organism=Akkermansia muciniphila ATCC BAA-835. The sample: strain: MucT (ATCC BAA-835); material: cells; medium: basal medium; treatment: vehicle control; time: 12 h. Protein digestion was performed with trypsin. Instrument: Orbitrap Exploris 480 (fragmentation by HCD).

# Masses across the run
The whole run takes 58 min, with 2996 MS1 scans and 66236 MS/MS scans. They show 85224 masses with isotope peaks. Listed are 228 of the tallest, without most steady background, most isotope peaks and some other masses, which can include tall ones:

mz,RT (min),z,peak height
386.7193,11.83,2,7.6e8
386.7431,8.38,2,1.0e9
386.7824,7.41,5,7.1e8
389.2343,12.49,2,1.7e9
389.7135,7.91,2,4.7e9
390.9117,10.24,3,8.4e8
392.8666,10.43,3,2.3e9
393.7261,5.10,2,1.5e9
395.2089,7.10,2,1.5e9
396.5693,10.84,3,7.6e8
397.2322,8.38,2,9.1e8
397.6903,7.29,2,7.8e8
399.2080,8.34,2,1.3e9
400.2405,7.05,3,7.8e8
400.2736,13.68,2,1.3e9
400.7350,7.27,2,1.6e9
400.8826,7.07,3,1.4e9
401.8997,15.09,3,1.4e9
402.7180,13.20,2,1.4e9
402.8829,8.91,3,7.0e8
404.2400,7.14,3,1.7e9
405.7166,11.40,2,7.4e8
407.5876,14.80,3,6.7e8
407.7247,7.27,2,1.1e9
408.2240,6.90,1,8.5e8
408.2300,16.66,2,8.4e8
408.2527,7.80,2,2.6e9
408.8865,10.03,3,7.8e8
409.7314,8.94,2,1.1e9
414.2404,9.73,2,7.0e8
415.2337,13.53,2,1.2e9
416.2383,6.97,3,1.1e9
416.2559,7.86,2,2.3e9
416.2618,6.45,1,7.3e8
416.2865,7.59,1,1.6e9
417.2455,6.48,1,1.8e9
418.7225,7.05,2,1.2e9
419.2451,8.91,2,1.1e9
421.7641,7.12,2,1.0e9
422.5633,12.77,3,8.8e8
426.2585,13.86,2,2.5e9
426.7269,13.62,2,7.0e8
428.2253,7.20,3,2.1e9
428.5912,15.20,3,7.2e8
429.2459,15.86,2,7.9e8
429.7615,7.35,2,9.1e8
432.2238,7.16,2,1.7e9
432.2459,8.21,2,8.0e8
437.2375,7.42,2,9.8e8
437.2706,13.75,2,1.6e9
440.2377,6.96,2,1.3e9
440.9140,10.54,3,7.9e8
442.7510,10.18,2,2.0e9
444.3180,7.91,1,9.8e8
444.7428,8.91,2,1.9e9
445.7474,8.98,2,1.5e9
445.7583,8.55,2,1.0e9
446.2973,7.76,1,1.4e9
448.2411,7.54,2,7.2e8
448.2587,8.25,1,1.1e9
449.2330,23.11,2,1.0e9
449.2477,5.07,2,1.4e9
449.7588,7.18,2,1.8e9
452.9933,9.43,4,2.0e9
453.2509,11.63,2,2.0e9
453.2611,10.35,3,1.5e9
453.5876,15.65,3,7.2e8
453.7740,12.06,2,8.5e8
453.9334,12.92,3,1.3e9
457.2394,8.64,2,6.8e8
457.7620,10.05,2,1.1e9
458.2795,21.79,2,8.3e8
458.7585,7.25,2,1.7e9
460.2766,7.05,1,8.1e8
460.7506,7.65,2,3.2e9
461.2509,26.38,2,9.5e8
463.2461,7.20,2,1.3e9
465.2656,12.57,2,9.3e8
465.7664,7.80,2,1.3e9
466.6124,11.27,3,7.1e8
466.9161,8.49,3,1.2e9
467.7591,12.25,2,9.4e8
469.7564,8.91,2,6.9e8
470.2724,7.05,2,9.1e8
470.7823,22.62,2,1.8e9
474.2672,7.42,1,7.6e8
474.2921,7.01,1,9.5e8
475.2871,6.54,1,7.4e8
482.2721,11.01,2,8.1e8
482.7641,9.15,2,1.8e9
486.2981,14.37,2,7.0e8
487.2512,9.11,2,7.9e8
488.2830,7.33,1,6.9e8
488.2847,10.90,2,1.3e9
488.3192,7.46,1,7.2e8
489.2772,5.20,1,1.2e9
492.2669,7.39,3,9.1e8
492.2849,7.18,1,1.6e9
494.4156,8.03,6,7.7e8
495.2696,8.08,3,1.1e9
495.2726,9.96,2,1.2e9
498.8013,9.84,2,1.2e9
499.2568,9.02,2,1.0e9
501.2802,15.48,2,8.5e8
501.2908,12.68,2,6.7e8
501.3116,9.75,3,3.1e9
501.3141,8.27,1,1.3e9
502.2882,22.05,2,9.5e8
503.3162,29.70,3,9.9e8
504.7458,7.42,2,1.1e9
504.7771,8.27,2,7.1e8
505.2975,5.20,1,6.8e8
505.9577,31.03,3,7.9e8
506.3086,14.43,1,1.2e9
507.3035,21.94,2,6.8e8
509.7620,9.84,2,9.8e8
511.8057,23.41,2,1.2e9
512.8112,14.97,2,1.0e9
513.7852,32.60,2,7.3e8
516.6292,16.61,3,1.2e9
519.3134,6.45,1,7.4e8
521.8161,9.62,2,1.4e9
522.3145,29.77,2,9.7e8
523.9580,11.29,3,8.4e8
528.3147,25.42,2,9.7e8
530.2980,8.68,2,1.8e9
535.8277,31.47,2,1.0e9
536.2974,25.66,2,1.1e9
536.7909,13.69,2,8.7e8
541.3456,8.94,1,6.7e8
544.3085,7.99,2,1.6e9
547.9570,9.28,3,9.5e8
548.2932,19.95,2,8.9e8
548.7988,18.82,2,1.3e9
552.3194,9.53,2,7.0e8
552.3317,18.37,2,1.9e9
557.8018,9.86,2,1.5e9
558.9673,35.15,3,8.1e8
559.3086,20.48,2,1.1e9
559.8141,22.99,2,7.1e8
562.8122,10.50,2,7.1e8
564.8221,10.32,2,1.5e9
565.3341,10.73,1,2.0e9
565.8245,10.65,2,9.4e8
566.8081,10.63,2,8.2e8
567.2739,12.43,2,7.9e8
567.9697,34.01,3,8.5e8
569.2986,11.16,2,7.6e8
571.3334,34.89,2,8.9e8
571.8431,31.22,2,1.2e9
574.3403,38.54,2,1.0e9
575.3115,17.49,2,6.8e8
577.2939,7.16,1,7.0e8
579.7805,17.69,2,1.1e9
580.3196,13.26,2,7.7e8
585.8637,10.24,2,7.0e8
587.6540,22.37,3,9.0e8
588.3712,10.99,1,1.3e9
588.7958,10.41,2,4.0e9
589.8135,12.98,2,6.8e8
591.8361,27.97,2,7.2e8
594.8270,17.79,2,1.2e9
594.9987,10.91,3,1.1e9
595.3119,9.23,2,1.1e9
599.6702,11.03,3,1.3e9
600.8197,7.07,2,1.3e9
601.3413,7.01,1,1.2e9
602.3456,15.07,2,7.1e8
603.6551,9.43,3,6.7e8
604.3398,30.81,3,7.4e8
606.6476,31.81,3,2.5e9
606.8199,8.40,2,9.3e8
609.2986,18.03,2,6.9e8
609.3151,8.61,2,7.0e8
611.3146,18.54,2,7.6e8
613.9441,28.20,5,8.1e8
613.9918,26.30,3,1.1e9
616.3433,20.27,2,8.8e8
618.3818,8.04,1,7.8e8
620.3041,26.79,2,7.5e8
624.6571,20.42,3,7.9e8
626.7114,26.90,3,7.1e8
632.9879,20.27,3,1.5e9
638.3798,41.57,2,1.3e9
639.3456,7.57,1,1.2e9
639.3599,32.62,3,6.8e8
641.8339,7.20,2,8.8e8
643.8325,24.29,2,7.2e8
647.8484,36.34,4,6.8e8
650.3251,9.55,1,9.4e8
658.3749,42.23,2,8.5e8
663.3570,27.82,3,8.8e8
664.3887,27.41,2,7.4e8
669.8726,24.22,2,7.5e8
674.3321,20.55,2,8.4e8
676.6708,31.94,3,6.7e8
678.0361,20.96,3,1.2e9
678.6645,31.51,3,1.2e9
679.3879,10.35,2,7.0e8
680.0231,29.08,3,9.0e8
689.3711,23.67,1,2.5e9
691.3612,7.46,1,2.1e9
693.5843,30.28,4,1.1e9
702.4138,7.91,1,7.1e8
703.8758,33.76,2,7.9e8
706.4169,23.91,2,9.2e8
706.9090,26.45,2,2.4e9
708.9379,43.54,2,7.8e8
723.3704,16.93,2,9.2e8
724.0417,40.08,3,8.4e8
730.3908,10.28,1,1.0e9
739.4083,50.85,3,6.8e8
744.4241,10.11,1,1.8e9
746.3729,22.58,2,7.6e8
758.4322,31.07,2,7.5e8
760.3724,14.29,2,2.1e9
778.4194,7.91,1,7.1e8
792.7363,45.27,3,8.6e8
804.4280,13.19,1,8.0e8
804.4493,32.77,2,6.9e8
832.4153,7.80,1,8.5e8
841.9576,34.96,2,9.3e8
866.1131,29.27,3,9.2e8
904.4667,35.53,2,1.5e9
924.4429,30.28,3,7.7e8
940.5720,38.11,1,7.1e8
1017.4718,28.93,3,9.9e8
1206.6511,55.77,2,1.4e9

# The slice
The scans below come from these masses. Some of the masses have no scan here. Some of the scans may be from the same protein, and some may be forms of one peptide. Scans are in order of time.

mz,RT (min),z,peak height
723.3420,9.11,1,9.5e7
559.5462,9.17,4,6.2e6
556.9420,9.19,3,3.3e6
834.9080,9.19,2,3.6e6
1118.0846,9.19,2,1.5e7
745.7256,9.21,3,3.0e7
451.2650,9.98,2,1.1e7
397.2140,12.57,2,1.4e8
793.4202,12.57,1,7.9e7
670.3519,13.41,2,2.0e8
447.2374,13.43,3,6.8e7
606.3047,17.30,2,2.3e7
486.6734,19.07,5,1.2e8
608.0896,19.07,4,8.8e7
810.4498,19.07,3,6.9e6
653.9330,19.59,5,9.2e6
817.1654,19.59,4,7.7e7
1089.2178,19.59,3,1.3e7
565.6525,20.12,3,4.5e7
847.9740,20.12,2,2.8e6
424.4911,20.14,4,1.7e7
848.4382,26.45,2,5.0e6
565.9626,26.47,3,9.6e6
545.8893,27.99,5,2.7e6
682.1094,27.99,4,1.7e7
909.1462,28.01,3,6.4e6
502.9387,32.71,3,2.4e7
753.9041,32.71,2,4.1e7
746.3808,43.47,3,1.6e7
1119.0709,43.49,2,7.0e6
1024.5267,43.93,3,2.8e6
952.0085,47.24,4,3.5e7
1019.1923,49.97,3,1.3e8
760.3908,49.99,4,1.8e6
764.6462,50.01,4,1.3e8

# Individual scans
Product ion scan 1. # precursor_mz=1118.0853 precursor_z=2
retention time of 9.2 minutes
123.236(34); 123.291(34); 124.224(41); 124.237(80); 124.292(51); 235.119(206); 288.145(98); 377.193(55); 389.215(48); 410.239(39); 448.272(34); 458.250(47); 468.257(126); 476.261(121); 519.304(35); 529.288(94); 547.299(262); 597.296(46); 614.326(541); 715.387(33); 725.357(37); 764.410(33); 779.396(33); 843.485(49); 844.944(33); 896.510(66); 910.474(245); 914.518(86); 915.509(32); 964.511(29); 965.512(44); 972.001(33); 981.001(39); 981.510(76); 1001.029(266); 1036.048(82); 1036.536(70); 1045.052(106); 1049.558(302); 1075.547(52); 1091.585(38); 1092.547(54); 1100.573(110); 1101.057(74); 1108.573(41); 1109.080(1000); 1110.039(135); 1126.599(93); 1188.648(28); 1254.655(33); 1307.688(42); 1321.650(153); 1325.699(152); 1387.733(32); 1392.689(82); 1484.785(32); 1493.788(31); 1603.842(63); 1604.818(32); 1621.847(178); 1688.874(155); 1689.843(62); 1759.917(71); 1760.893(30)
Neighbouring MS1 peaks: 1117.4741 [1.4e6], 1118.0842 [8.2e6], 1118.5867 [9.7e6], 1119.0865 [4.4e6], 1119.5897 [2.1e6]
Shortlist:
  HPAAVAPAKAPDQAPAQPQNKQ	99%
Annotated peaks:
235.119  b2
288.145  b3-H2O
377.193  b4
389.215  y3
410.239  internal-PAAVA
458.250  b5-H2O
468.257  internal-PQNK
476.261  b5
519.304  a6
529.288  b6-H2O
547.299  b6
597.296  y5-NH3
614.326  y5
715.387  b8
725.357  y6-NH3
843.485  b9
844.944  y16^2
896.510  b10-H2O
910.474  y8
914.518  b10
965.512  y19^2
972.001  b20-H2O^2
981.001  b20^2
981.510  y9
1001.029  y20^2
1036.048  b21-H2O^2
1036.536  b21-NH3^2
1045.052  b21^2
1049.558  y21^2
1092.547  y10-NH3
1109.080  p-H2O^2
1126.599  b12
1254.655  b13
1307.688  b14-H2O
1321.650  y12
1325.699  b14
1392.689  y13
1493.788  b16
1603.842  b17-H2O
1604.818  b17-NH3
1621.847  b17
1688.874  y16
1759.917  y17

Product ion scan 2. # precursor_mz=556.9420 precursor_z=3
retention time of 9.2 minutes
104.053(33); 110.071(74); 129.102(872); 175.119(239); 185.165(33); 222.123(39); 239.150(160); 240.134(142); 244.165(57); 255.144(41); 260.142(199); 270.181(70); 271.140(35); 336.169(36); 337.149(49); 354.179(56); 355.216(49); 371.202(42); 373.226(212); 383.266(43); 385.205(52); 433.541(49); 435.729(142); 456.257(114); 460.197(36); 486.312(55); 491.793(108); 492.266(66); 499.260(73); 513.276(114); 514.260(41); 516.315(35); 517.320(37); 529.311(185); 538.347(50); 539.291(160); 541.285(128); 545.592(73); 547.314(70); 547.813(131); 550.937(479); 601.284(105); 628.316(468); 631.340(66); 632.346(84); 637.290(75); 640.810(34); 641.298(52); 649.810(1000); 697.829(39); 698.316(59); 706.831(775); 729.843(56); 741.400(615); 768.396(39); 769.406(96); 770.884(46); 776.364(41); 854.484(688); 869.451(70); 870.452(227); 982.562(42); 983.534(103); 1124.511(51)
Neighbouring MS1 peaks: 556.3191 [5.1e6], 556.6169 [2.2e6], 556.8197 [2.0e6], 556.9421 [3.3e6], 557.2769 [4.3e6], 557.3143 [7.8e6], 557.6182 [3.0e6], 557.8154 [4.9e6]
Shortlist:
  QKNPSGTYRPSYDR	90%
Annotated peaks:
175.119  y1
239.150  b2-H2O
240.134  b2-NH3
354.179  b3-NH3
371.202  b3
433.541  y11^3
550.937  p-H2O^3
601.284  y10^2
637.290  y5
640.810  y11-H2O^2
641.298  y11-NH3^2
649.810  y11^2
697.829  y12-H2O^2
698.316  y12-NH3^2
706.831  y12^2
770.884  y13^2
776.364  y6-NH3
Looks chimeric with: MKIISGTAHR [z=2] - b2 260.142, b3 373.226, b4 486.312, y5 541.285, y6 628.316, y7 741.400, y8 854.484

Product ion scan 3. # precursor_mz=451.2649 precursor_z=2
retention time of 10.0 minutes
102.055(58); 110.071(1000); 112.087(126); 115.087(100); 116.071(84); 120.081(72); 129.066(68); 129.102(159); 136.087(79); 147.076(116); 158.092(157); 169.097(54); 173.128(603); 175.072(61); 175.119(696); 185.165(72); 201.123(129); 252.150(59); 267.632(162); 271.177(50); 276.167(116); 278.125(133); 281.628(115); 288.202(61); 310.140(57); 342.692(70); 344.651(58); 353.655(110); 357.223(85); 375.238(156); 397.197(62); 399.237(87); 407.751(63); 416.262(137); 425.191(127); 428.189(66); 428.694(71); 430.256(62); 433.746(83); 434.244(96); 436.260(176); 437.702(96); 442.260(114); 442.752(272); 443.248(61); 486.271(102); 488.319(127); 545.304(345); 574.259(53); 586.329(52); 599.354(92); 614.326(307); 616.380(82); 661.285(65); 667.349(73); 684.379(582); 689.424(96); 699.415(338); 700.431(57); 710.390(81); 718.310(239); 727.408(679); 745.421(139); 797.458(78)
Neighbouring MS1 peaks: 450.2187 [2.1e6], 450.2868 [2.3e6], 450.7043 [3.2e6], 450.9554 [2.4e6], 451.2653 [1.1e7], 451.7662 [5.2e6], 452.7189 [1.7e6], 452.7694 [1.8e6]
Shortlist:
  SLREQLR	95%
Annotated peaks:
102.055  E immonium
112.087  R-NH3 immonium
158.092  y1-NH3
173.128  a2
175.119  y1
201.123  b2
271.177  y2-NH3
288.202  y2
342.692  y5-NH3^2
357.223  b3
399.237  y3-NH3
407.751  y6^2
416.262  y3
442.260  p-H2O^2
442.752  p-NH3^2
486.271  b4
545.304  y4
586.329  a5
614.326  b5
684.379  y5-NH3
699.415  a6
710.390  b6-NH3
727.408  b6
797.458  y6-NH3

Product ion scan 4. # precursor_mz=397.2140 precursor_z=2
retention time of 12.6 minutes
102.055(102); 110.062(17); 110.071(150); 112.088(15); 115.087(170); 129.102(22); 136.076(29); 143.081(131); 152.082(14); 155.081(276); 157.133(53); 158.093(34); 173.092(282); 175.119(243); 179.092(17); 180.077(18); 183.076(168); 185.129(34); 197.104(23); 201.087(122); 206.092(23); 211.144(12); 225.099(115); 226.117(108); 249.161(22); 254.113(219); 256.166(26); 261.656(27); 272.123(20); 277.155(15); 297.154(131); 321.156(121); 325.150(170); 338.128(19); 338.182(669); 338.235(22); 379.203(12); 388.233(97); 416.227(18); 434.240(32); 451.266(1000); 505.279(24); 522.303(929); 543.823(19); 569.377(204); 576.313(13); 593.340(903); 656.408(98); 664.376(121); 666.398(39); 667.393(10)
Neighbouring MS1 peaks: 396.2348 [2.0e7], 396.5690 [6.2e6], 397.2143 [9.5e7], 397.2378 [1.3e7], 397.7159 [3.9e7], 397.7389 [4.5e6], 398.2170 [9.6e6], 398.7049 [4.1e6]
Shortlist:
  EAAALYR	99%
Annotated peaks:
102.055  a1
112.088  R-NH3 immonium
115.087  internal-AA-CO
136.076  Y immonium
143.081  internal-AA
157.133  internal-AL-CO
158.093  y1-NH3
173.092  a2
175.119  y1
183.076  b2-H2O
185.129  internal-AL
201.087  b2
249.161  internal-LY-CO
254.113  b3-H2O
256.166  internal-AAL
261.656  y4^2
272.123  b3
277.155  internal-LY
321.156  y2-NH3
325.150  b4-H2O
338.182  y2
434.240  y3-NH3
451.266  y3
505.279  y4-NH3
522.303  y4
576.313  y5-NH3
593.340  y5
664.376  y6

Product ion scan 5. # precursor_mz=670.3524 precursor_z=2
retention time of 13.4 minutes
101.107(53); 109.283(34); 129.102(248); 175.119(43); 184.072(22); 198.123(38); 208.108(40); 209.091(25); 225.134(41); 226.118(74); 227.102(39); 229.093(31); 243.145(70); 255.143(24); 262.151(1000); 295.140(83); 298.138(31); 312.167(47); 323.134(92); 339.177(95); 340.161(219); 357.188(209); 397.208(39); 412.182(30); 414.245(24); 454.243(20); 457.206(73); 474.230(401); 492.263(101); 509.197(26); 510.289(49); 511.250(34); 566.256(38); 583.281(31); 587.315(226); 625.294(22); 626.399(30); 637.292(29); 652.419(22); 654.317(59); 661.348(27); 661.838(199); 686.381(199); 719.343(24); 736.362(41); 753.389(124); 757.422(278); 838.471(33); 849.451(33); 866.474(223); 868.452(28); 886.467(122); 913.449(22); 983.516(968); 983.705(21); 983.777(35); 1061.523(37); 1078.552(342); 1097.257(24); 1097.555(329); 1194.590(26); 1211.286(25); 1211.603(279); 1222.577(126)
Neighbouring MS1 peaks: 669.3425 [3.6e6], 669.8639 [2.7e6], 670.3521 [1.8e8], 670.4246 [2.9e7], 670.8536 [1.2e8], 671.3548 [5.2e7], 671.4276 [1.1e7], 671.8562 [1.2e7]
Shortlist:
  KNNPEAVIPDSR	99%
Annotated peaks:
101.107  a1
175.119  y1
209.091  internal-PE-H2O
225.134  b2-H2O
226.118  b2-NH3
227.102  internal-PE
229.093  internal-NN
243.145  b2
262.151  y2
298.138  internal-PEA
339.177  b3-H2O
340.161  b3-NH3
357.188  b3
397.208  internal-PEAV
412.182  internal-NPEA
454.243  b4
457.206  y4-NH3
474.230  y4
492.263  y9^2
510.289  internal-PEAVI
566.256  b5-NH3
583.281  b5
587.315  y5
637.292  b6-NH3
654.317  b6
661.348  p-H2O^2
661.838  p-NH3^2
686.381  y6
736.362  b7-NH3
753.389  b7
757.422  y7
849.451  b8-NH3
866.474  b8
868.452  y8-H2O
886.467  y8
983.516  y9
1061.523  b10-NH3
1078.552  b10
1097.555  y10
1211.603  y11

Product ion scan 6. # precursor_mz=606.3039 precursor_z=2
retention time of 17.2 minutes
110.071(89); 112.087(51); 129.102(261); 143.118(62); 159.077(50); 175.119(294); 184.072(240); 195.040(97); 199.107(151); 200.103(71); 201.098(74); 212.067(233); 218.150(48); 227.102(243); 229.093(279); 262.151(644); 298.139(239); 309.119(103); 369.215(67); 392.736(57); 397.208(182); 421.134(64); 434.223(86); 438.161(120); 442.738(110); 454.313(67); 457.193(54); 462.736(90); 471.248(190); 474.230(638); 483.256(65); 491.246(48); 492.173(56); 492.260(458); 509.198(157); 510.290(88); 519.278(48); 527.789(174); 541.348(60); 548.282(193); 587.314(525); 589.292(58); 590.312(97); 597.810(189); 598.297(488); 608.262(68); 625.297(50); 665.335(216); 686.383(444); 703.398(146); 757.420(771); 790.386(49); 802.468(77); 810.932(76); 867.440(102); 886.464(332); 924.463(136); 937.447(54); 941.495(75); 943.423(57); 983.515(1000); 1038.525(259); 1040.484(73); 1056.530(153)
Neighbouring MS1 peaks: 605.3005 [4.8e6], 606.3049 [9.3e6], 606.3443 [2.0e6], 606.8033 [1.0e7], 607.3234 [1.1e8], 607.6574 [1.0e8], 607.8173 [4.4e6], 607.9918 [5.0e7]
Against scan 5, the neutral mass is about 128.10 Da lighter. Shared peaks include that scan's y2, y4, y5, y6, y7, y8, y9 and y9^2. Moved by the same mass: that scan's b3 to 229.093 (b2 here), b7 to 625.297 (b6 here).
Shortlist:
  NNPEAVIPDSR	99%
Annotated peaks:
112.087  R-NH3 immonium
175.119  y1
199.107  internal-PE-CO
201.098  a2
212.067  b2-NH3
227.102  internal-PE
229.093  b2
262.151  y2
298.139  internal-PEA
309.119  b3-NH3
397.208  internal-PEAV
438.161  b4-NH3
474.230  y4
483.256  y9-H2O^2
492.260  y9^2
509.198  b5-NH3
510.290  internal-PEAVI
587.314  y5
608.262  b6-NH3
625.297  b6
686.383  y6
757.420  y7
886.464  y8
983.515  y9
Looks chimeric with: RVVVSKDETVIVEGSAK [z=3] - y2 218.150, b4 454.313, y5 491.246, b5 541.348, y6 590.312, y7 703.398, y8 802.468

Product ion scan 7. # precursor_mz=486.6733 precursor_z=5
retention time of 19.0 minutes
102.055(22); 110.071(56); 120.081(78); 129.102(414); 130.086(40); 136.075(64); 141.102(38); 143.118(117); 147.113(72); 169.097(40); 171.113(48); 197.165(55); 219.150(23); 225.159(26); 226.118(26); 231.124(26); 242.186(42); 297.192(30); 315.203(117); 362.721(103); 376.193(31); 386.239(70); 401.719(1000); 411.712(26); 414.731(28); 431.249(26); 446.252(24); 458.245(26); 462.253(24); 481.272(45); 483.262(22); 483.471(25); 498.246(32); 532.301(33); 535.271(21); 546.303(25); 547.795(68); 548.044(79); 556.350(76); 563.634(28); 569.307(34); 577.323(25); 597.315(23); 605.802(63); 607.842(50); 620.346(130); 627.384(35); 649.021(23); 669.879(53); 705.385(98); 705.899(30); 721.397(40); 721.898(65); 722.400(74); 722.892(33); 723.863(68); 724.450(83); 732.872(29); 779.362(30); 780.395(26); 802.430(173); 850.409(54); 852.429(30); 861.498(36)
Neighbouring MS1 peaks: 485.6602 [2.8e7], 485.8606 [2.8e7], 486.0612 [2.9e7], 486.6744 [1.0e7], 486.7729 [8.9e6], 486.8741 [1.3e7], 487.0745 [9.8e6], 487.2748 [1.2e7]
Shortlist:
  KLPAKYDGFAVSYKHPAAVAPAK	99%
Annotated peaks:
110.071  H immonium
120.081  F immonium
129.102  y1-H2O
130.086  y1-NH3
136.075  Y immonium
147.113  y1
225.159  b2-NH3
242.186  b2
297.192  y3-H2O
315.203  y3
362.721  y8^2
386.239  y4
431.249  y9^2
483.262  p-NH3^5
546.303  b10^2
556.350  y6
569.307  b15^3
620.346  y12^2
627.384  y7
649.021  b18^3
669.879  y13^2
861.498  y9

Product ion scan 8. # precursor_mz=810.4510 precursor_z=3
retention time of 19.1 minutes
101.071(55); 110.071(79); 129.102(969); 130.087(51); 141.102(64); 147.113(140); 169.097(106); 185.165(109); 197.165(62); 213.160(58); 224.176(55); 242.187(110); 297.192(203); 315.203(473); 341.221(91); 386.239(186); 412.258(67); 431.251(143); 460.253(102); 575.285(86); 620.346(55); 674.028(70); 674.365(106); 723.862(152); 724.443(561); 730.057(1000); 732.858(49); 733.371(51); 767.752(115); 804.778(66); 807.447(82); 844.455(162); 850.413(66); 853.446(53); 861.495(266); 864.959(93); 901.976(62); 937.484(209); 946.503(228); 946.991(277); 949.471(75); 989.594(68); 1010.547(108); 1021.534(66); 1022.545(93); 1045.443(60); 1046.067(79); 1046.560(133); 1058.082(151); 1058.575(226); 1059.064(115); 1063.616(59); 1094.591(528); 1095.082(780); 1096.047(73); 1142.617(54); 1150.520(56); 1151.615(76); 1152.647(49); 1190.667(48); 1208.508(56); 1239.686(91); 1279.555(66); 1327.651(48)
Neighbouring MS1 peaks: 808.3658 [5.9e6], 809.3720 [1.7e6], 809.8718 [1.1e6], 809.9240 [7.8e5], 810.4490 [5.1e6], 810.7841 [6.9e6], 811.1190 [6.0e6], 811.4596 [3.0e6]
The same neutral mass as scan 7, in a different charge state and at about the same time. Shared peaks include scan 7's b2, y1, y3, y4, y9, y9^2 and y12^2.
Shortlist:
  KLPAKYDGFAVSYKHPAAVAPAK	99%
Annotated peaks:
110.071  H immonium
129.102  y1-H2O
130.087  y1-NH3
141.102  internal-PA-CO
147.113  y1
169.097  internal-PA
224.176  b2-H2O
242.187  b2
297.192  y3-H2O
315.203  y3
386.239  y4
431.251  y9^2
460.253  internal-PAKY
575.285  internal-PAKYD
620.346  y12^2
724.443  y8
730.057  y21^3
767.752  y22^3
804.778  p-NH3^3
807.447  y16^2
844.455  y9-NH3
853.446  b15^2
861.495  y9
864.959  y17^2
901.976  b16^2
937.484  b17^2
946.503  y18^2
989.594  y10
1010.547  y19^2
1022.545  b19^2
1046.067  y20^2
1046.560  y20^2 iso1
1058.082  b20^2
1058.575  b20^2 iso1
1094.591  y21^2
1142.617  y22-NH3^2
1152.647  y11
1190.667  b11
1239.686  y12

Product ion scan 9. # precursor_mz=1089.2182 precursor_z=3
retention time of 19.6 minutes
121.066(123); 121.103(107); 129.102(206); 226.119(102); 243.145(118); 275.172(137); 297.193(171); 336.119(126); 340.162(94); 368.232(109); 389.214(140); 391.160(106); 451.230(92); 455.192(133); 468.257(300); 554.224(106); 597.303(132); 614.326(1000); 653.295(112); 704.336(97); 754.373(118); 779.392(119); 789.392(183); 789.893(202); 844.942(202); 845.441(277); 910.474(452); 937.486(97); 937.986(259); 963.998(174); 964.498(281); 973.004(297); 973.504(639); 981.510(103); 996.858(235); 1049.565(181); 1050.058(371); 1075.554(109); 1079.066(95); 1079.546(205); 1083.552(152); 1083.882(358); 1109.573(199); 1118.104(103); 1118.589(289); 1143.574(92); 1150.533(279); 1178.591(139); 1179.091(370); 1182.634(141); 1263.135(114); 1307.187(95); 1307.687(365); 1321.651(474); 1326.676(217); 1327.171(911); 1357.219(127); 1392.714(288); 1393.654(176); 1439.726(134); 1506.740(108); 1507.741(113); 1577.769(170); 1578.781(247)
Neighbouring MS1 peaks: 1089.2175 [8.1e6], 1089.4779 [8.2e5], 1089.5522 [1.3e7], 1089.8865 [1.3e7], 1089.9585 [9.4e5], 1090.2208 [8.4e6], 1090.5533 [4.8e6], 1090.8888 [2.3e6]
Relative to scan 1, this peptide measures about 1030.48 Da heavier. Shared peaks include scan 1's y3, y5, y8, y9, y12, y16^2 and y21^2. Shifted by that mass: that scan's b5 to 1506.740 (b14 here), b6 to 1577.769 (b15 here).
Shortlist:
  YDGFAVSYKHPAAVAPAKAPDQAPAQPQNKQ	99%
Annotated peaks:
226.119  internal-QP
243.145  internal-NK
275.172  y2
297.193  internal-PAK
336.119  b3
340.162  internal-PQN
368.232  internal-APAK
389.214  y3
391.160  internal-DGFA
468.257  internal-PQNK
554.224  b5
597.303  y5-NH3
614.326  y5
653.295  b6
704.336  b13^2
789.392  b15^2
789.893  b15^2 iso1
844.942  y16^2
845.441  y16^2 iso1
910.474  y8
937.486  b18^2
963.998  b19-H2O^2
964.498  y9-NH3
973.004  b19^2
973.504  b19^2 iso1
981.510  y9
1049.565  y21^2
1050.058  y21^2 iso1
1083.552  p-NH3^3
1083.882  p-NH3^3 iso1
1109.573  y10
1150.533  b10-H2O
1178.591  b23^2
1179.091  b23^2 iso1
1307.187  y25^2
1321.651  y12
1326.676  b26^2
1506.740  b14
1507.741  b14 iso1
1577.769  b15
1578.781  b15 iso1

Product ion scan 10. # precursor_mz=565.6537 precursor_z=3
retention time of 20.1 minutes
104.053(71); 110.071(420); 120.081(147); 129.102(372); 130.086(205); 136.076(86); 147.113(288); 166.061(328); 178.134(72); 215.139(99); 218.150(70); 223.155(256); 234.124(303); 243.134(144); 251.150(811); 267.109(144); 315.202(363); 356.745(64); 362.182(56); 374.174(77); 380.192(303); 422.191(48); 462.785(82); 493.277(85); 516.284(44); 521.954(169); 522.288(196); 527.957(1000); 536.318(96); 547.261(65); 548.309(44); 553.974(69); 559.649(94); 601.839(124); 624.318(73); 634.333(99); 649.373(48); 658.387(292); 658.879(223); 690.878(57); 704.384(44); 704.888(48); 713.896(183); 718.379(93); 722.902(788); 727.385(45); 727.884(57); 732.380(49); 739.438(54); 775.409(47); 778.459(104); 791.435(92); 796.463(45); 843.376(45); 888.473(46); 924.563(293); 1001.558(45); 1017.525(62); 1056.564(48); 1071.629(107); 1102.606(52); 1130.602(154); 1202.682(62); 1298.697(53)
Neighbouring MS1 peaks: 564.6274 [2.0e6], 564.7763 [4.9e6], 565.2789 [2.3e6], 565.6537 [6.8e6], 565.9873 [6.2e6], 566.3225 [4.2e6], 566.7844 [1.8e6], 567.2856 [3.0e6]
Shortlist:
  LHELMFPDRKLPAK	99%
Annotated peaks:
104.053  M immonium
110.071  H immonium
120.081  F immonium
129.102  y1-H2O
130.086  y1-NH3
147.113  y1
215.139  internal-EL-CO
218.150  y2
223.155  a2
243.134  internal-EL
251.150  b2
267.109  internal-HE
315.202  y3
356.745  y6^2
362.182  b3-H2O
374.174  internal-ELM
380.192  b3
462.785  y8^2
493.277  b4
527.957  y13^3
536.318  y9^2
559.649  p-H2O^3
601.839  y10^2
624.318  b5
634.333  b10^2
649.373  y11-H2O^2
658.387  y11^2
690.878  b11^2
713.896  y12-H2O^2
722.902  y12^2
791.435  y13^2
924.563  y8
1071.629  y9

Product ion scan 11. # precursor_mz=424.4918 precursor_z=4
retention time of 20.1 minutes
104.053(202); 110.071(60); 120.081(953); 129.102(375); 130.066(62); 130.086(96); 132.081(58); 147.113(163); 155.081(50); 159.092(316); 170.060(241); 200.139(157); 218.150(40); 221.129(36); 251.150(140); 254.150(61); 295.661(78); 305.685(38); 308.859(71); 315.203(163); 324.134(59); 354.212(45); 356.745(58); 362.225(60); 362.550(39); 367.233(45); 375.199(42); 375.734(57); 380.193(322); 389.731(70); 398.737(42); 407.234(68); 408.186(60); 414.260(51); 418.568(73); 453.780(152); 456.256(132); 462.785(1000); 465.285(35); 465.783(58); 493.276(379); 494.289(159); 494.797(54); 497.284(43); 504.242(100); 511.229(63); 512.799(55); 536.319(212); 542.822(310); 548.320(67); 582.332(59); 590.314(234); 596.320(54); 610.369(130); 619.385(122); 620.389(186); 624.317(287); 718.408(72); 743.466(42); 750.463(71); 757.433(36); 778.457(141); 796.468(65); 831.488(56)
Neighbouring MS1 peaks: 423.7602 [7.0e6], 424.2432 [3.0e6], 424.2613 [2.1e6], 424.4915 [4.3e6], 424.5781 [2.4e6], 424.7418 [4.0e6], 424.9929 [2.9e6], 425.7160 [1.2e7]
Same neutral mass as scan 10, at another charge and at about the same time. The peaks in common include scan 10's b4, b5, y1, y2, y3, y6^2, y8^2 and y9^2.
Shortlist:
  LHELMFPDRKLPAK	99%
Annotated peaks:
104.053  M immonium
110.071  H immonium
120.081  F immonium
129.102  y1-H2O
130.086  y1-NH3
147.113  y1
200.139  y2-H2O
218.150  y2
251.150  b2
308.859  y8^3
315.203  y3
356.745  y6^2
380.193  b3
414.260  y7^2
453.780  y8-H2O^2
462.785  y8^2
465.285  a4
493.276  b4
497.284  internal-PDRK
536.319  y9^2
596.320  a5
610.369  internal-PDRKL
624.317  b5
Looks chimeric with: WPGVIKPGTTSK [z=3] - y6 590.314, y7 718.408, b7 778.457, y8 831.488

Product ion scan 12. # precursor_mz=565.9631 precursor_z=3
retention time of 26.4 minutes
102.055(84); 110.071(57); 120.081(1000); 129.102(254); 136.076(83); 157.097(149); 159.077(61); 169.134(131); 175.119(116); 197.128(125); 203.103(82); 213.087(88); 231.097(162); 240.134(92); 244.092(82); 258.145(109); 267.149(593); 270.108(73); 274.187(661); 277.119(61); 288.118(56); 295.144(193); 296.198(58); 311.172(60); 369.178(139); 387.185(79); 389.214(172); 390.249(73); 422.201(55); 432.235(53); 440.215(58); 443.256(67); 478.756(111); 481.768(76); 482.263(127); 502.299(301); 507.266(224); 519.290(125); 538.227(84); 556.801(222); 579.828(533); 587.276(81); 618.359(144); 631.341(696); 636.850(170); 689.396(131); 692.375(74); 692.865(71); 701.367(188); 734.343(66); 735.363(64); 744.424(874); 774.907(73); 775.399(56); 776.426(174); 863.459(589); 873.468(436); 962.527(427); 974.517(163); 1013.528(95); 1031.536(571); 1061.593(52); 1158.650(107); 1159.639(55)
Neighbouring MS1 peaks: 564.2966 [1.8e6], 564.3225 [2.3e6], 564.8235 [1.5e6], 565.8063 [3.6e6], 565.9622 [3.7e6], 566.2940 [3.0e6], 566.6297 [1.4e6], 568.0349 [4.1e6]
Shortlist:
  FFENPVVSSAVESRK	99%
Annotated peaks:
102.055  E immonium
120.081  F immonium
129.102  y1-H2O
159.077  internal-SA
169.134  internal-PV-CO
197.128  internal-PV
244.092  internal-EN
267.149  a2
277.119  internal-FE
295.144  b2
296.198  internal-PVV
311.172  internal-NPV
390.249  y3
432.235  y8^2
440.215  internal-ENPV
481.768  y9^2
519.290  y4
538.227  b4
579.828  y11^2
618.359  y5
636.850  y12^2
689.396  y6
692.375  y13-H2O^2
692.865  y13-NH3^2
701.367  y13^2
734.343  b6
774.907  y14^2
776.426  y7
863.459  y8
962.527  y9
1061.593  y10
1158.650  y11
Looks chimeric with: VGTELEIDVR [z=2] - b2 157.097, y1 175.119, b3 258.145, y2 274.187, b4 387.185, y3 389.214, y4 502.299, y5 631.341, y6 744.424, y7 873.468, y8 974.517, y9 1031.536

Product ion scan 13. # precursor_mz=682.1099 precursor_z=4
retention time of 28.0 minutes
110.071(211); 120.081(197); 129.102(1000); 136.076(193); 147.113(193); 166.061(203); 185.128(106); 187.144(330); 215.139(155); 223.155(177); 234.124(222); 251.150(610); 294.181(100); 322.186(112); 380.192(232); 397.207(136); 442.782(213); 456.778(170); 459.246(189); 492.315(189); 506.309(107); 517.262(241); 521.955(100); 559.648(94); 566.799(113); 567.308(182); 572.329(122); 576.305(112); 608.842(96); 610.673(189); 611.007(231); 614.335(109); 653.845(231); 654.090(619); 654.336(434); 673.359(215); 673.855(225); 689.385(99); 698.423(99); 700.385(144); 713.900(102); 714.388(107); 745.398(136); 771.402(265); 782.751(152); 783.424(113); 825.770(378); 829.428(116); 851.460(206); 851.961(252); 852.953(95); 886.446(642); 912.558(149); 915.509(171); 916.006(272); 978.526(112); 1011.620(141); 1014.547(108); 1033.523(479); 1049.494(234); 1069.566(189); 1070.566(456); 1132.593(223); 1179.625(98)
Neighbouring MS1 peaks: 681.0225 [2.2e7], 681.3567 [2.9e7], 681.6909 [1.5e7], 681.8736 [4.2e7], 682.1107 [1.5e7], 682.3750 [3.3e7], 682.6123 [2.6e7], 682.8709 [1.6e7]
Compared with scan 10, this peptide measures about 1030.47 Da heavier. Shared peaks include scan 10's b2, b3 and y1.
Shortlist:
  LHELMFPDRKLPAKYDGFAVSYK	90%
Annotated peaks:
110.071  H immonium
120.081  F immonium
129.102  y1-H2O
136.076  Y immonium
147.113  y1
223.155  a2
251.150  b2
380.192  b3
397.207  y3
559.648  b14^3
567.308  y5
714.388  y6
771.402  y7
782.751  y20^3
825.770  y21^3
1049.494  y9
Looks chimeric with: TLKGKVDAVVFGEQLHRF [z=3] - b2 215.139, y2 322.186, y3 459.246, y4 572.329, y5 700.385, y6 829.428, b10 1011.620, y8 1033.523, y9 1132.593

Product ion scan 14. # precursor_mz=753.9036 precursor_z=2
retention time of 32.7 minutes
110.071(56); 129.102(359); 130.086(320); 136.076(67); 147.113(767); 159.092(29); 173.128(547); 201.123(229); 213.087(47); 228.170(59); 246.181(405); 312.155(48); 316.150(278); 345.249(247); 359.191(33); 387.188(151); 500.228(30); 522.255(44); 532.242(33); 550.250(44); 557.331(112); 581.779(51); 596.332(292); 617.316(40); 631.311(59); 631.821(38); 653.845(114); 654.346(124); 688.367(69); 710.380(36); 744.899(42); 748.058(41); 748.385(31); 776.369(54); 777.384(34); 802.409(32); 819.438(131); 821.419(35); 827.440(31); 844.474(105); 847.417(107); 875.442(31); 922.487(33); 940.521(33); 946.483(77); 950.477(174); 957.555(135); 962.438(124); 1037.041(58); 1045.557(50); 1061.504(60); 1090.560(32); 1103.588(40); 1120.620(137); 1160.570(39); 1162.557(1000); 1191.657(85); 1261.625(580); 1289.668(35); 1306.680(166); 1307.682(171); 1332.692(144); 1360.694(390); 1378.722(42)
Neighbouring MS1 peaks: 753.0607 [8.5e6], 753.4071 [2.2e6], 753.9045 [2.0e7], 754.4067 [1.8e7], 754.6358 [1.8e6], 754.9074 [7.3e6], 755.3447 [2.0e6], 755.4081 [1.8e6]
Shortlist:
  SLDAYLRMPDVVK	99%
Annotated peaks:
129.102  y1-H2O
130.086  y1-NH3
136.076  Y immonium
147.113  y1
173.128  a2
201.123  b2
213.087  internal-PD
228.170  y2-H2O
246.181  y2
312.155  internal-PDV
316.150  b3
345.249  y3
359.191  a4
387.188  b4
500.228  internal-RMPD
522.255  a5
532.242  b5-H2O
550.250  b5
557.331  y5
581.779  b10^2
596.332  y10^2
631.311  b11^2
653.845  y11^2
654.346  y11^2 iso1
688.367  y6
710.380  y12^2
744.899  p-H2O^2
802.409  b7-NH3
819.438  b7
827.440  y7-NH3
844.474  y7
922.487  a8
940.521  y8-NH3
950.477  b8
957.555  y8
1103.588  y9-NH3
1120.620  y9
1162.557  b10
1191.657  y10
1261.625  b11
1306.680  y11
1307.682  y11 iso1
1332.692  a12
1360.694  b12

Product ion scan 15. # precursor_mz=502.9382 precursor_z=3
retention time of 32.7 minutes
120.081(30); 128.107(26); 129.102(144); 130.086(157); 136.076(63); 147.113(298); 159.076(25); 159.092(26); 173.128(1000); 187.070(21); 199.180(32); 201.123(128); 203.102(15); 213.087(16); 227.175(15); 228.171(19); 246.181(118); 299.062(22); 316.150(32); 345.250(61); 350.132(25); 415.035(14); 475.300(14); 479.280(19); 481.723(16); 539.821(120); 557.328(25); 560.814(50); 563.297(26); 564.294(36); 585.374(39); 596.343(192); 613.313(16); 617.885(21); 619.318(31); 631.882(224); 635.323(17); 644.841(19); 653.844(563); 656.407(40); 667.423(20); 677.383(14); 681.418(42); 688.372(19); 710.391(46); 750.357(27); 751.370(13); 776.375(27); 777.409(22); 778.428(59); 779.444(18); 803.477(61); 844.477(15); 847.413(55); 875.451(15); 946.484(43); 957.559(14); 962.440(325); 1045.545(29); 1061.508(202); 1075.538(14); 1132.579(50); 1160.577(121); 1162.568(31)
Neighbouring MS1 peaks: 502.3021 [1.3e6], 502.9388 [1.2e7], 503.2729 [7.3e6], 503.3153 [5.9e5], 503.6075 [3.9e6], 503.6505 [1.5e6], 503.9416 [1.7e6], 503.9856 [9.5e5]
Same neutral mass as scan 14, in a different charge state and at about the same time. Recurring here: scan 14's y2, y3, y5, y6, y7, y8, y11^2 and y12^2.
Shortlist:
  SLDAYLRMPDVVK	99%
Annotated peaks:
129.102  y1-H2O
130.086  y1-NH3
136.076  Y immonium
147.113  y1
159.076  internal-DA-CO
173.128  y3^2
187.070  internal-DA
201.123  b2
213.087  internal-PD
228.171  y2-H2O
246.181  y2
316.150  b3
345.250  y3
350.132  internal-DAY
479.280  y8^2
557.328  y5
560.814  y9^2
564.294  internal-YLRM
644.841  y11-H2O^2
653.844  y11^2
688.372  y6
710.391  y12^2
844.477  y7
957.559  y8
1162.568  b10

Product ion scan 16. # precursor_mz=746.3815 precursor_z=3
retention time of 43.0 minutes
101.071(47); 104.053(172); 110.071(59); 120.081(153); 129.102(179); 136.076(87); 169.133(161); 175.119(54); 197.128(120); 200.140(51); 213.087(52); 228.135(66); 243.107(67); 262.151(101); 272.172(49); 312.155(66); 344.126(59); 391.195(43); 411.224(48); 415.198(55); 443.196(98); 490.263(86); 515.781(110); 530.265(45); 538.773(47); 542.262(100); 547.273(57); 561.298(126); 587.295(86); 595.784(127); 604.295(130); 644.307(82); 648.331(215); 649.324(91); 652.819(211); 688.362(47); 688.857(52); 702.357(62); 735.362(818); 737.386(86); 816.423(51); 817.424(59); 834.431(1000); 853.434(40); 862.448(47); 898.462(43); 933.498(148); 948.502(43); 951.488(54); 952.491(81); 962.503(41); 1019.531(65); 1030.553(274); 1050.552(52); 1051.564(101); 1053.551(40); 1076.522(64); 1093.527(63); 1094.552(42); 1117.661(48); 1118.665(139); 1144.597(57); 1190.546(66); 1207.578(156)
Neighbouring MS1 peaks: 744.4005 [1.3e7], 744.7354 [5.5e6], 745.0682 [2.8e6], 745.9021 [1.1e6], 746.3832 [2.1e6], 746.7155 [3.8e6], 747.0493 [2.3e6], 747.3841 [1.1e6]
Shortlist:
  MPDVVKFFENPVVSSAVESR	99%
Annotated peaks:
104.053  M immonium
120.081  F immonium
169.133  internal-PV-CO
175.119  y1
197.128  internal-PV
213.087  internal-PD
262.151  y2
312.155  internal-PDV
344.126  b3
391.195  y3
411.224  internal-PDVV
415.198  a4
443.196  b4
490.263  y4
515.781  y10^2
542.262  b5
547.273  b9^2
561.298  y5
595.784  b10-NH3^2
604.295  b10^2
644.307  b11-NH3^2
648.331  y6
652.819  b11^2
702.357  b12^2
735.362  y7
816.423  y8-H2O
817.424  b7
834.431  y8
933.498  y9
1030.553  y10
1053.551  y19^2
1076.522  b9-NH3
1093.527  b9
1144.597  y11
1190.546  b10-NH3
1207.578  b10

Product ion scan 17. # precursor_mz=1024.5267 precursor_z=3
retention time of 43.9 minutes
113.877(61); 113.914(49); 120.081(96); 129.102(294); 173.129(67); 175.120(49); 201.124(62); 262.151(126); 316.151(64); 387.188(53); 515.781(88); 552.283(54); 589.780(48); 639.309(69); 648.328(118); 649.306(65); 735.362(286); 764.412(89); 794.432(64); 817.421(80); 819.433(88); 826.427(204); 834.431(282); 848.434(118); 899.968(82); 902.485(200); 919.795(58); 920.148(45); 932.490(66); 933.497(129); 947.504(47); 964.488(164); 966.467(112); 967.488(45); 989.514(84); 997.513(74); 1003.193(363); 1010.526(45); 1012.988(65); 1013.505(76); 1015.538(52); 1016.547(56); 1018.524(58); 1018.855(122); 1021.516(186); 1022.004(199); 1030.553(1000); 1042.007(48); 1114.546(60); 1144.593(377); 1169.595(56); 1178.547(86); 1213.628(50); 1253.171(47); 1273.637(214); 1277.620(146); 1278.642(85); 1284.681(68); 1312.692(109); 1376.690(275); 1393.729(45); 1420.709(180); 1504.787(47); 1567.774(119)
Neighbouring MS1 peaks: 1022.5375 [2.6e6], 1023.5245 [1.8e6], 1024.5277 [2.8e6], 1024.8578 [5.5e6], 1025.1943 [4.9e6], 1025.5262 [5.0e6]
Compared with scan 16, this peptide measures about 834.44 Da heavier. Shared peaks include scan 16's y2, y6, y7, y8, y9, y10, y10^2 and y11. Moved by the same mass, divided by the ion's charge: that scan's b3 to 1178.547 (b10 here), b4 to 1277.620 (b11 here), b5 to 1376.690 (b12 here), b9^2 to 964.488 (b16^2 here), b10^2 to 1021.516 (b17^2 here).
Shortlist:
  SLDAYLRM[Oxidation]PDVVKFFENPVVSSAVESR	99%
Annotated peaks:
120.081  F immonium
173.129  a2
175.120  y1
201.124  b2
262.151  y2
316.151  b3
387.188  b4
515.781  y10^2
552.283  internal-KFFE
589.780  b10^2
639.309  b11^2
648.328  y6
735.362  y7
819.433  b7
826.427  b14^2
834.431  y8
848.434  y15^2
899.968  b15^2
933.497  y9
947.504  y17^2
964.488  b16^2
966.467  b8
1003.193  p-CH4SO^3
1012.988  b17-NH3^2
1018.524  p-H2O^3
1018.855  p-NH3^3
1021.516  b17^2
1030.553  y10
1114.546  b10-CH4SO
1144.593  y11
1178.547  b10
1213.628  b11-CH4SO
1273.637  y12
1277.620  b11
1312.692  b12-CH4SO
1376.690  b12
1420.709  y13
1504.787  b13
1567.774  y14

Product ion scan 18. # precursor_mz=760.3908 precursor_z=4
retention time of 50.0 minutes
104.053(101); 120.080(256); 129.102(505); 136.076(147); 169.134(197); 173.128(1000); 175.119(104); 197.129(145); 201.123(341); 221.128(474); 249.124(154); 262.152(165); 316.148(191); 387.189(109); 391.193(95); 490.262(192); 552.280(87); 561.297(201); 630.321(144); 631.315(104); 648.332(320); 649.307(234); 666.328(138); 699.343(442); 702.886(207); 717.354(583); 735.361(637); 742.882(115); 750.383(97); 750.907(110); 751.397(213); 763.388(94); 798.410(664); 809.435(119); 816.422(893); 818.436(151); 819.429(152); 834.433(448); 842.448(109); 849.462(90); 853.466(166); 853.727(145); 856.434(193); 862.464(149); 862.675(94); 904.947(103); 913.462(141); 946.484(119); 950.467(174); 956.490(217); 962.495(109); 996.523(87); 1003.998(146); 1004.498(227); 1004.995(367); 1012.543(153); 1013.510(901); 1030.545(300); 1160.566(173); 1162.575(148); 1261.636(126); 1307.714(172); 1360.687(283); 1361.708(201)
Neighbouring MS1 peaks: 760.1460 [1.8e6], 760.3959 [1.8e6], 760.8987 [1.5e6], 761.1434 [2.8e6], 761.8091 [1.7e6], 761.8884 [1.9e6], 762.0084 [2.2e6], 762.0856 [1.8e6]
Compared with scan 17, this peptide measures about 33.02 Da lighter. Shared peaks include scan 17's b4, b7, y1, y2, y6, y7, y8 and y10. Moved by the same mass, divided by the ion's charge: that scan's b17^2 to 1004.995.
Shortlist:
  SLDAYLRMPDVVKFFEN[Ammonia-loss]PVVSSAVESR	90%
Annotated peaks:
104.053  M immonium
120.080  F immonium
136.076  Y immonium
169.134  internal-PV-CO
173.128  a2
175.119  y1
197.129  internal-PV
201.123  b2
262.152  y2
316.148  b3
387.189  b4
391.193  y3
490.262  y4
552.280  internal-KFFE
561.297  y5
630.321  y6-H2O
631.315  b11^2
648.332  y6
717.354  y7-H2O
735.361  y7
809.435  b14-H2O^2
816.422  y8-H2O
818.436  b14^2
819.429  b7
834.433  y8
950.467  b8
956.490  b16^2
996.523  y18^2
1004.995  b17^2
1012.543  y10-H2O
1013.510  y10-NH3
1030.545  y10
1162.575  b10
1261.636  b11
1360.687  b12

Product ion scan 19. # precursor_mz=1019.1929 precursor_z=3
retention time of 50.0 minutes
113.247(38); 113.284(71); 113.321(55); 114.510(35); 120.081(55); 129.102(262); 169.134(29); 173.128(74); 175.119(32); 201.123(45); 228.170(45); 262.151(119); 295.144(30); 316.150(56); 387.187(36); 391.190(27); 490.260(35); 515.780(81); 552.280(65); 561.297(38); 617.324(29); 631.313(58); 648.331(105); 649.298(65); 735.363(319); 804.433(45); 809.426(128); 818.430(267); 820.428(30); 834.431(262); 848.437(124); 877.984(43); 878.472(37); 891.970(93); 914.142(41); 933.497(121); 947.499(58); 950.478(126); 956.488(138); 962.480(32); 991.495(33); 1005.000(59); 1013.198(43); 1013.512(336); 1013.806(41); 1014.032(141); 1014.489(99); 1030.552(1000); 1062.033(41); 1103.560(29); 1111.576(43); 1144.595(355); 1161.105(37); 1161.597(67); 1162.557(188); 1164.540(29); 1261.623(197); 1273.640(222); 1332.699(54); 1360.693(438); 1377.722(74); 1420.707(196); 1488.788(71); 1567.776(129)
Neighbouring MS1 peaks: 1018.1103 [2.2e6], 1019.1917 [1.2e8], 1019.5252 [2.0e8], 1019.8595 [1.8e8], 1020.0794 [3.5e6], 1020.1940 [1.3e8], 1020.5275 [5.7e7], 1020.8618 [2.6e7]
Relative to scan 17, the neutral mass is about 16.00 Da lighter. Shared peaks include that scan's y10, y10^2, y11, y12, y13, y14, y15^2 and y17^2. Moved by the same mass, divided by the ion's charge: that scan's b8 to 950.478, b10 to 1162.557, b11 to 1261.623, b11^2 to 631.313, b12 to 1360.693.
Shortlist:
  SLDAYLRMPDVVKFFENPVVSSAVESR	99%
Annotated peaks:
120.081  F immonium
173.128  a2
175.119  y1
201.123  b2
228.170  internal-VK
262.151  y2
295.144  internal-FF
316.150  b3
387.187  b4
391.190  y3
490.260  y4
515.780  y10^2
552.280  internal-KFFE
561.297  y5
631.313  b11^2
648.331  y6
735.363  y7
809.426  b14-H2O^2
818.430  b14^2
834.431  y8
848.437  y15^2
891.970  b15^2
914.142  y24^3
933.497  y9
947.499  y17^2
950.478  b8
956.488  b16^2
1005.000  b17-NH3^2
1013.512  b17^2
1030.552  y10
1062.033  b18^2
1111.576  b19^2
1144.595  y11
1161.105  b20^2
1161.597  b20^2 iso1
1162.557  b10
1261.623  b11
1273.640  y12
1332.699  a12
1360.693  b12
1420.707  y13
1488.788  b13
1567.776  y14

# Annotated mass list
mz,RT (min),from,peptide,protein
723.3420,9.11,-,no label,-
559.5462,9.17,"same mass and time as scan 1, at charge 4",HPAAVAPAKAPDQAPAQPQNKQ,Tetratricopeptide repeat protein (B2UP11)
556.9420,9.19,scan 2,QKNPSGTYRPSYDR,"Transcriptional regulator, MerR family (B2UN17)"
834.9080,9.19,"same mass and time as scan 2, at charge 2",QKNPSGTYRPSYDR,"Transcriptional regulator, MerR family (B2UN17)"
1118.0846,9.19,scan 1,HPAAVAPAKAPDQAPAQPQNKQ,Tetratricopeptide repeat protein (B2UP11)
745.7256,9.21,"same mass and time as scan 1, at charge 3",HPAAVAPAKAPDQAPAQPQNKQ,Tetratricopeptide repeat protein (B2UP11)
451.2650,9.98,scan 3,SLREQLR,"Transcriptional regulator, MerR family (B2UN17)"
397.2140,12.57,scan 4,EAAALYR,Tetratricopeptide repeat protein (B2UP11)
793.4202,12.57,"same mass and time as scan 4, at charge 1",EAAALYR,Tetratricopeptide repeat protein (B2UP11)
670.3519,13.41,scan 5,KNNPEAVIPDSR,Tetratricopeptide repeat protein (B2UP11)
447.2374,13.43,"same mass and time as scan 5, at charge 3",KNNPEAVIPDSR,Tetratricopeptide repeat protein (B2UP11)
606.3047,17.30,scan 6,NNPEAVIPDSR,Tetratricopeptide repeat protein (B2UP11)
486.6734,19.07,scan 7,KLPAKYDGFAVSYKHPAAVAPAK,Tetratricopeptide repeat protein (B2UP11)
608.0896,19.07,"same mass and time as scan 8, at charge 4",KLPAKYDGFAVSYKHPAAVAPAK,Tetratricopeptide repeat protein (B2UP11)
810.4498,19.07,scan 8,KLPAKYDGFAVSYKHPAAVAPAK,Tetratricopeptide repeat protein (B2UP11)
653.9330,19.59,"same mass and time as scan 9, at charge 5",YDGFAVSYKHPAAVAPAKAPDQAPAQPQNKQ,Tetratricopeptide repeat protein (B2UP11)
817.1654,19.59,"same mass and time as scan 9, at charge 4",YDGFAVSYKHPAAVAPAKAPDQAPAQPQNKQ,Tetratricopeptide repeat protein (B2UP11)
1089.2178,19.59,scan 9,YDGFAVSYKHPAAVAPAKAPDQAPAQPQNKQ,Tetratricopeptide repeat protein (B2UP11)
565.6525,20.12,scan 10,LHELMFPDRKLPAK,Tetratricopeptide repeat protein (B2UP11)
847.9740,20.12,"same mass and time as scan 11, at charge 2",LHELMFPDRKLPAK,Tetratricopeptide repeat protein (B2UP11)
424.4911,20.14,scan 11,LHELMFPDRKLPAK,Tetratricopeptide repeat protein (B2UP11)
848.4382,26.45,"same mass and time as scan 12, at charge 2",FFENPVVSSAVESRK,Tetratricopeptide repeat protein (B2UP11)
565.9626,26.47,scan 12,FFENPVVSSAVESRK,Tetratricopeptide repeat protein (B2UP11)
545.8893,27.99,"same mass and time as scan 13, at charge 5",LHELMFPDRKLPAKYDGFAVSYK,Tetratricopeptide repeat protein (B2UP11)
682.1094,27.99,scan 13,LHELMFPDRKLPAKYDGFAVSYK,Tetratricopeptide repeat protein (B2UP11)
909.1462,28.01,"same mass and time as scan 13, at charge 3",LHELMFPDRKLPAKYDGFAVSYK,Tetratricopeptide repeat protein (B2UP11)
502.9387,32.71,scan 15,SLDAYLRMPDVVK,Tetratricopeptide repeat protein (B2UP11)
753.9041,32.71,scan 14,SLDAYLRMPDVVK,Tetratricopeptide repeat protein (B2UP11)
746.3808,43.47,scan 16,MPDVVKFFENPVVSSAVESR,Tetratricopeptide repeat protein (B2UP11)
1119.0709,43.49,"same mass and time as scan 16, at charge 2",MPDVVKFFENPVVSSAVESR,Tetratricopeptide repeat protein (B2UP11)
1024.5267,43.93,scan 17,SLDAYLRM[Oxidation]PDVVKFFENPVVSSAVESR,Tetratricopeptide repeat protein (B2UP11)
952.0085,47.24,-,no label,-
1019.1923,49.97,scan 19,SLDAYLRMPDVVKFFENPVVSSAVESR,Tetratricopeptide repeat protein (B2UP11)
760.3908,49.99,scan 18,SLDAYLRMPDVVKFFEN[Ammonia-loss]PVVSSAVESR,Tetratricopeptide repeat protein (B2UP11)
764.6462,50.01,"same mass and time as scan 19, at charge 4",SLDAYLRMPDVVKFFENPVVSSAVESR,Tetratricopeptide repeat protein (B2UP11)

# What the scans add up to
- Scans 1, 4, 5, 6, 7, 8, 9, 10, 11, 12, 13, 14, 15, 16, 17, 18 and 19: 12 peptides of Tetratricopeptide repeat protein (Amuc_0543, B2UP11). These scans cover residues 241-279 and 289-340 of its 340 residues.
- Scans 2 and 3: 2 peptides of Transcriptional regulator, MerR family (Amuc_1810, B2UN17). These scans cover residues 4-17 and 110-116 of its 161 residues.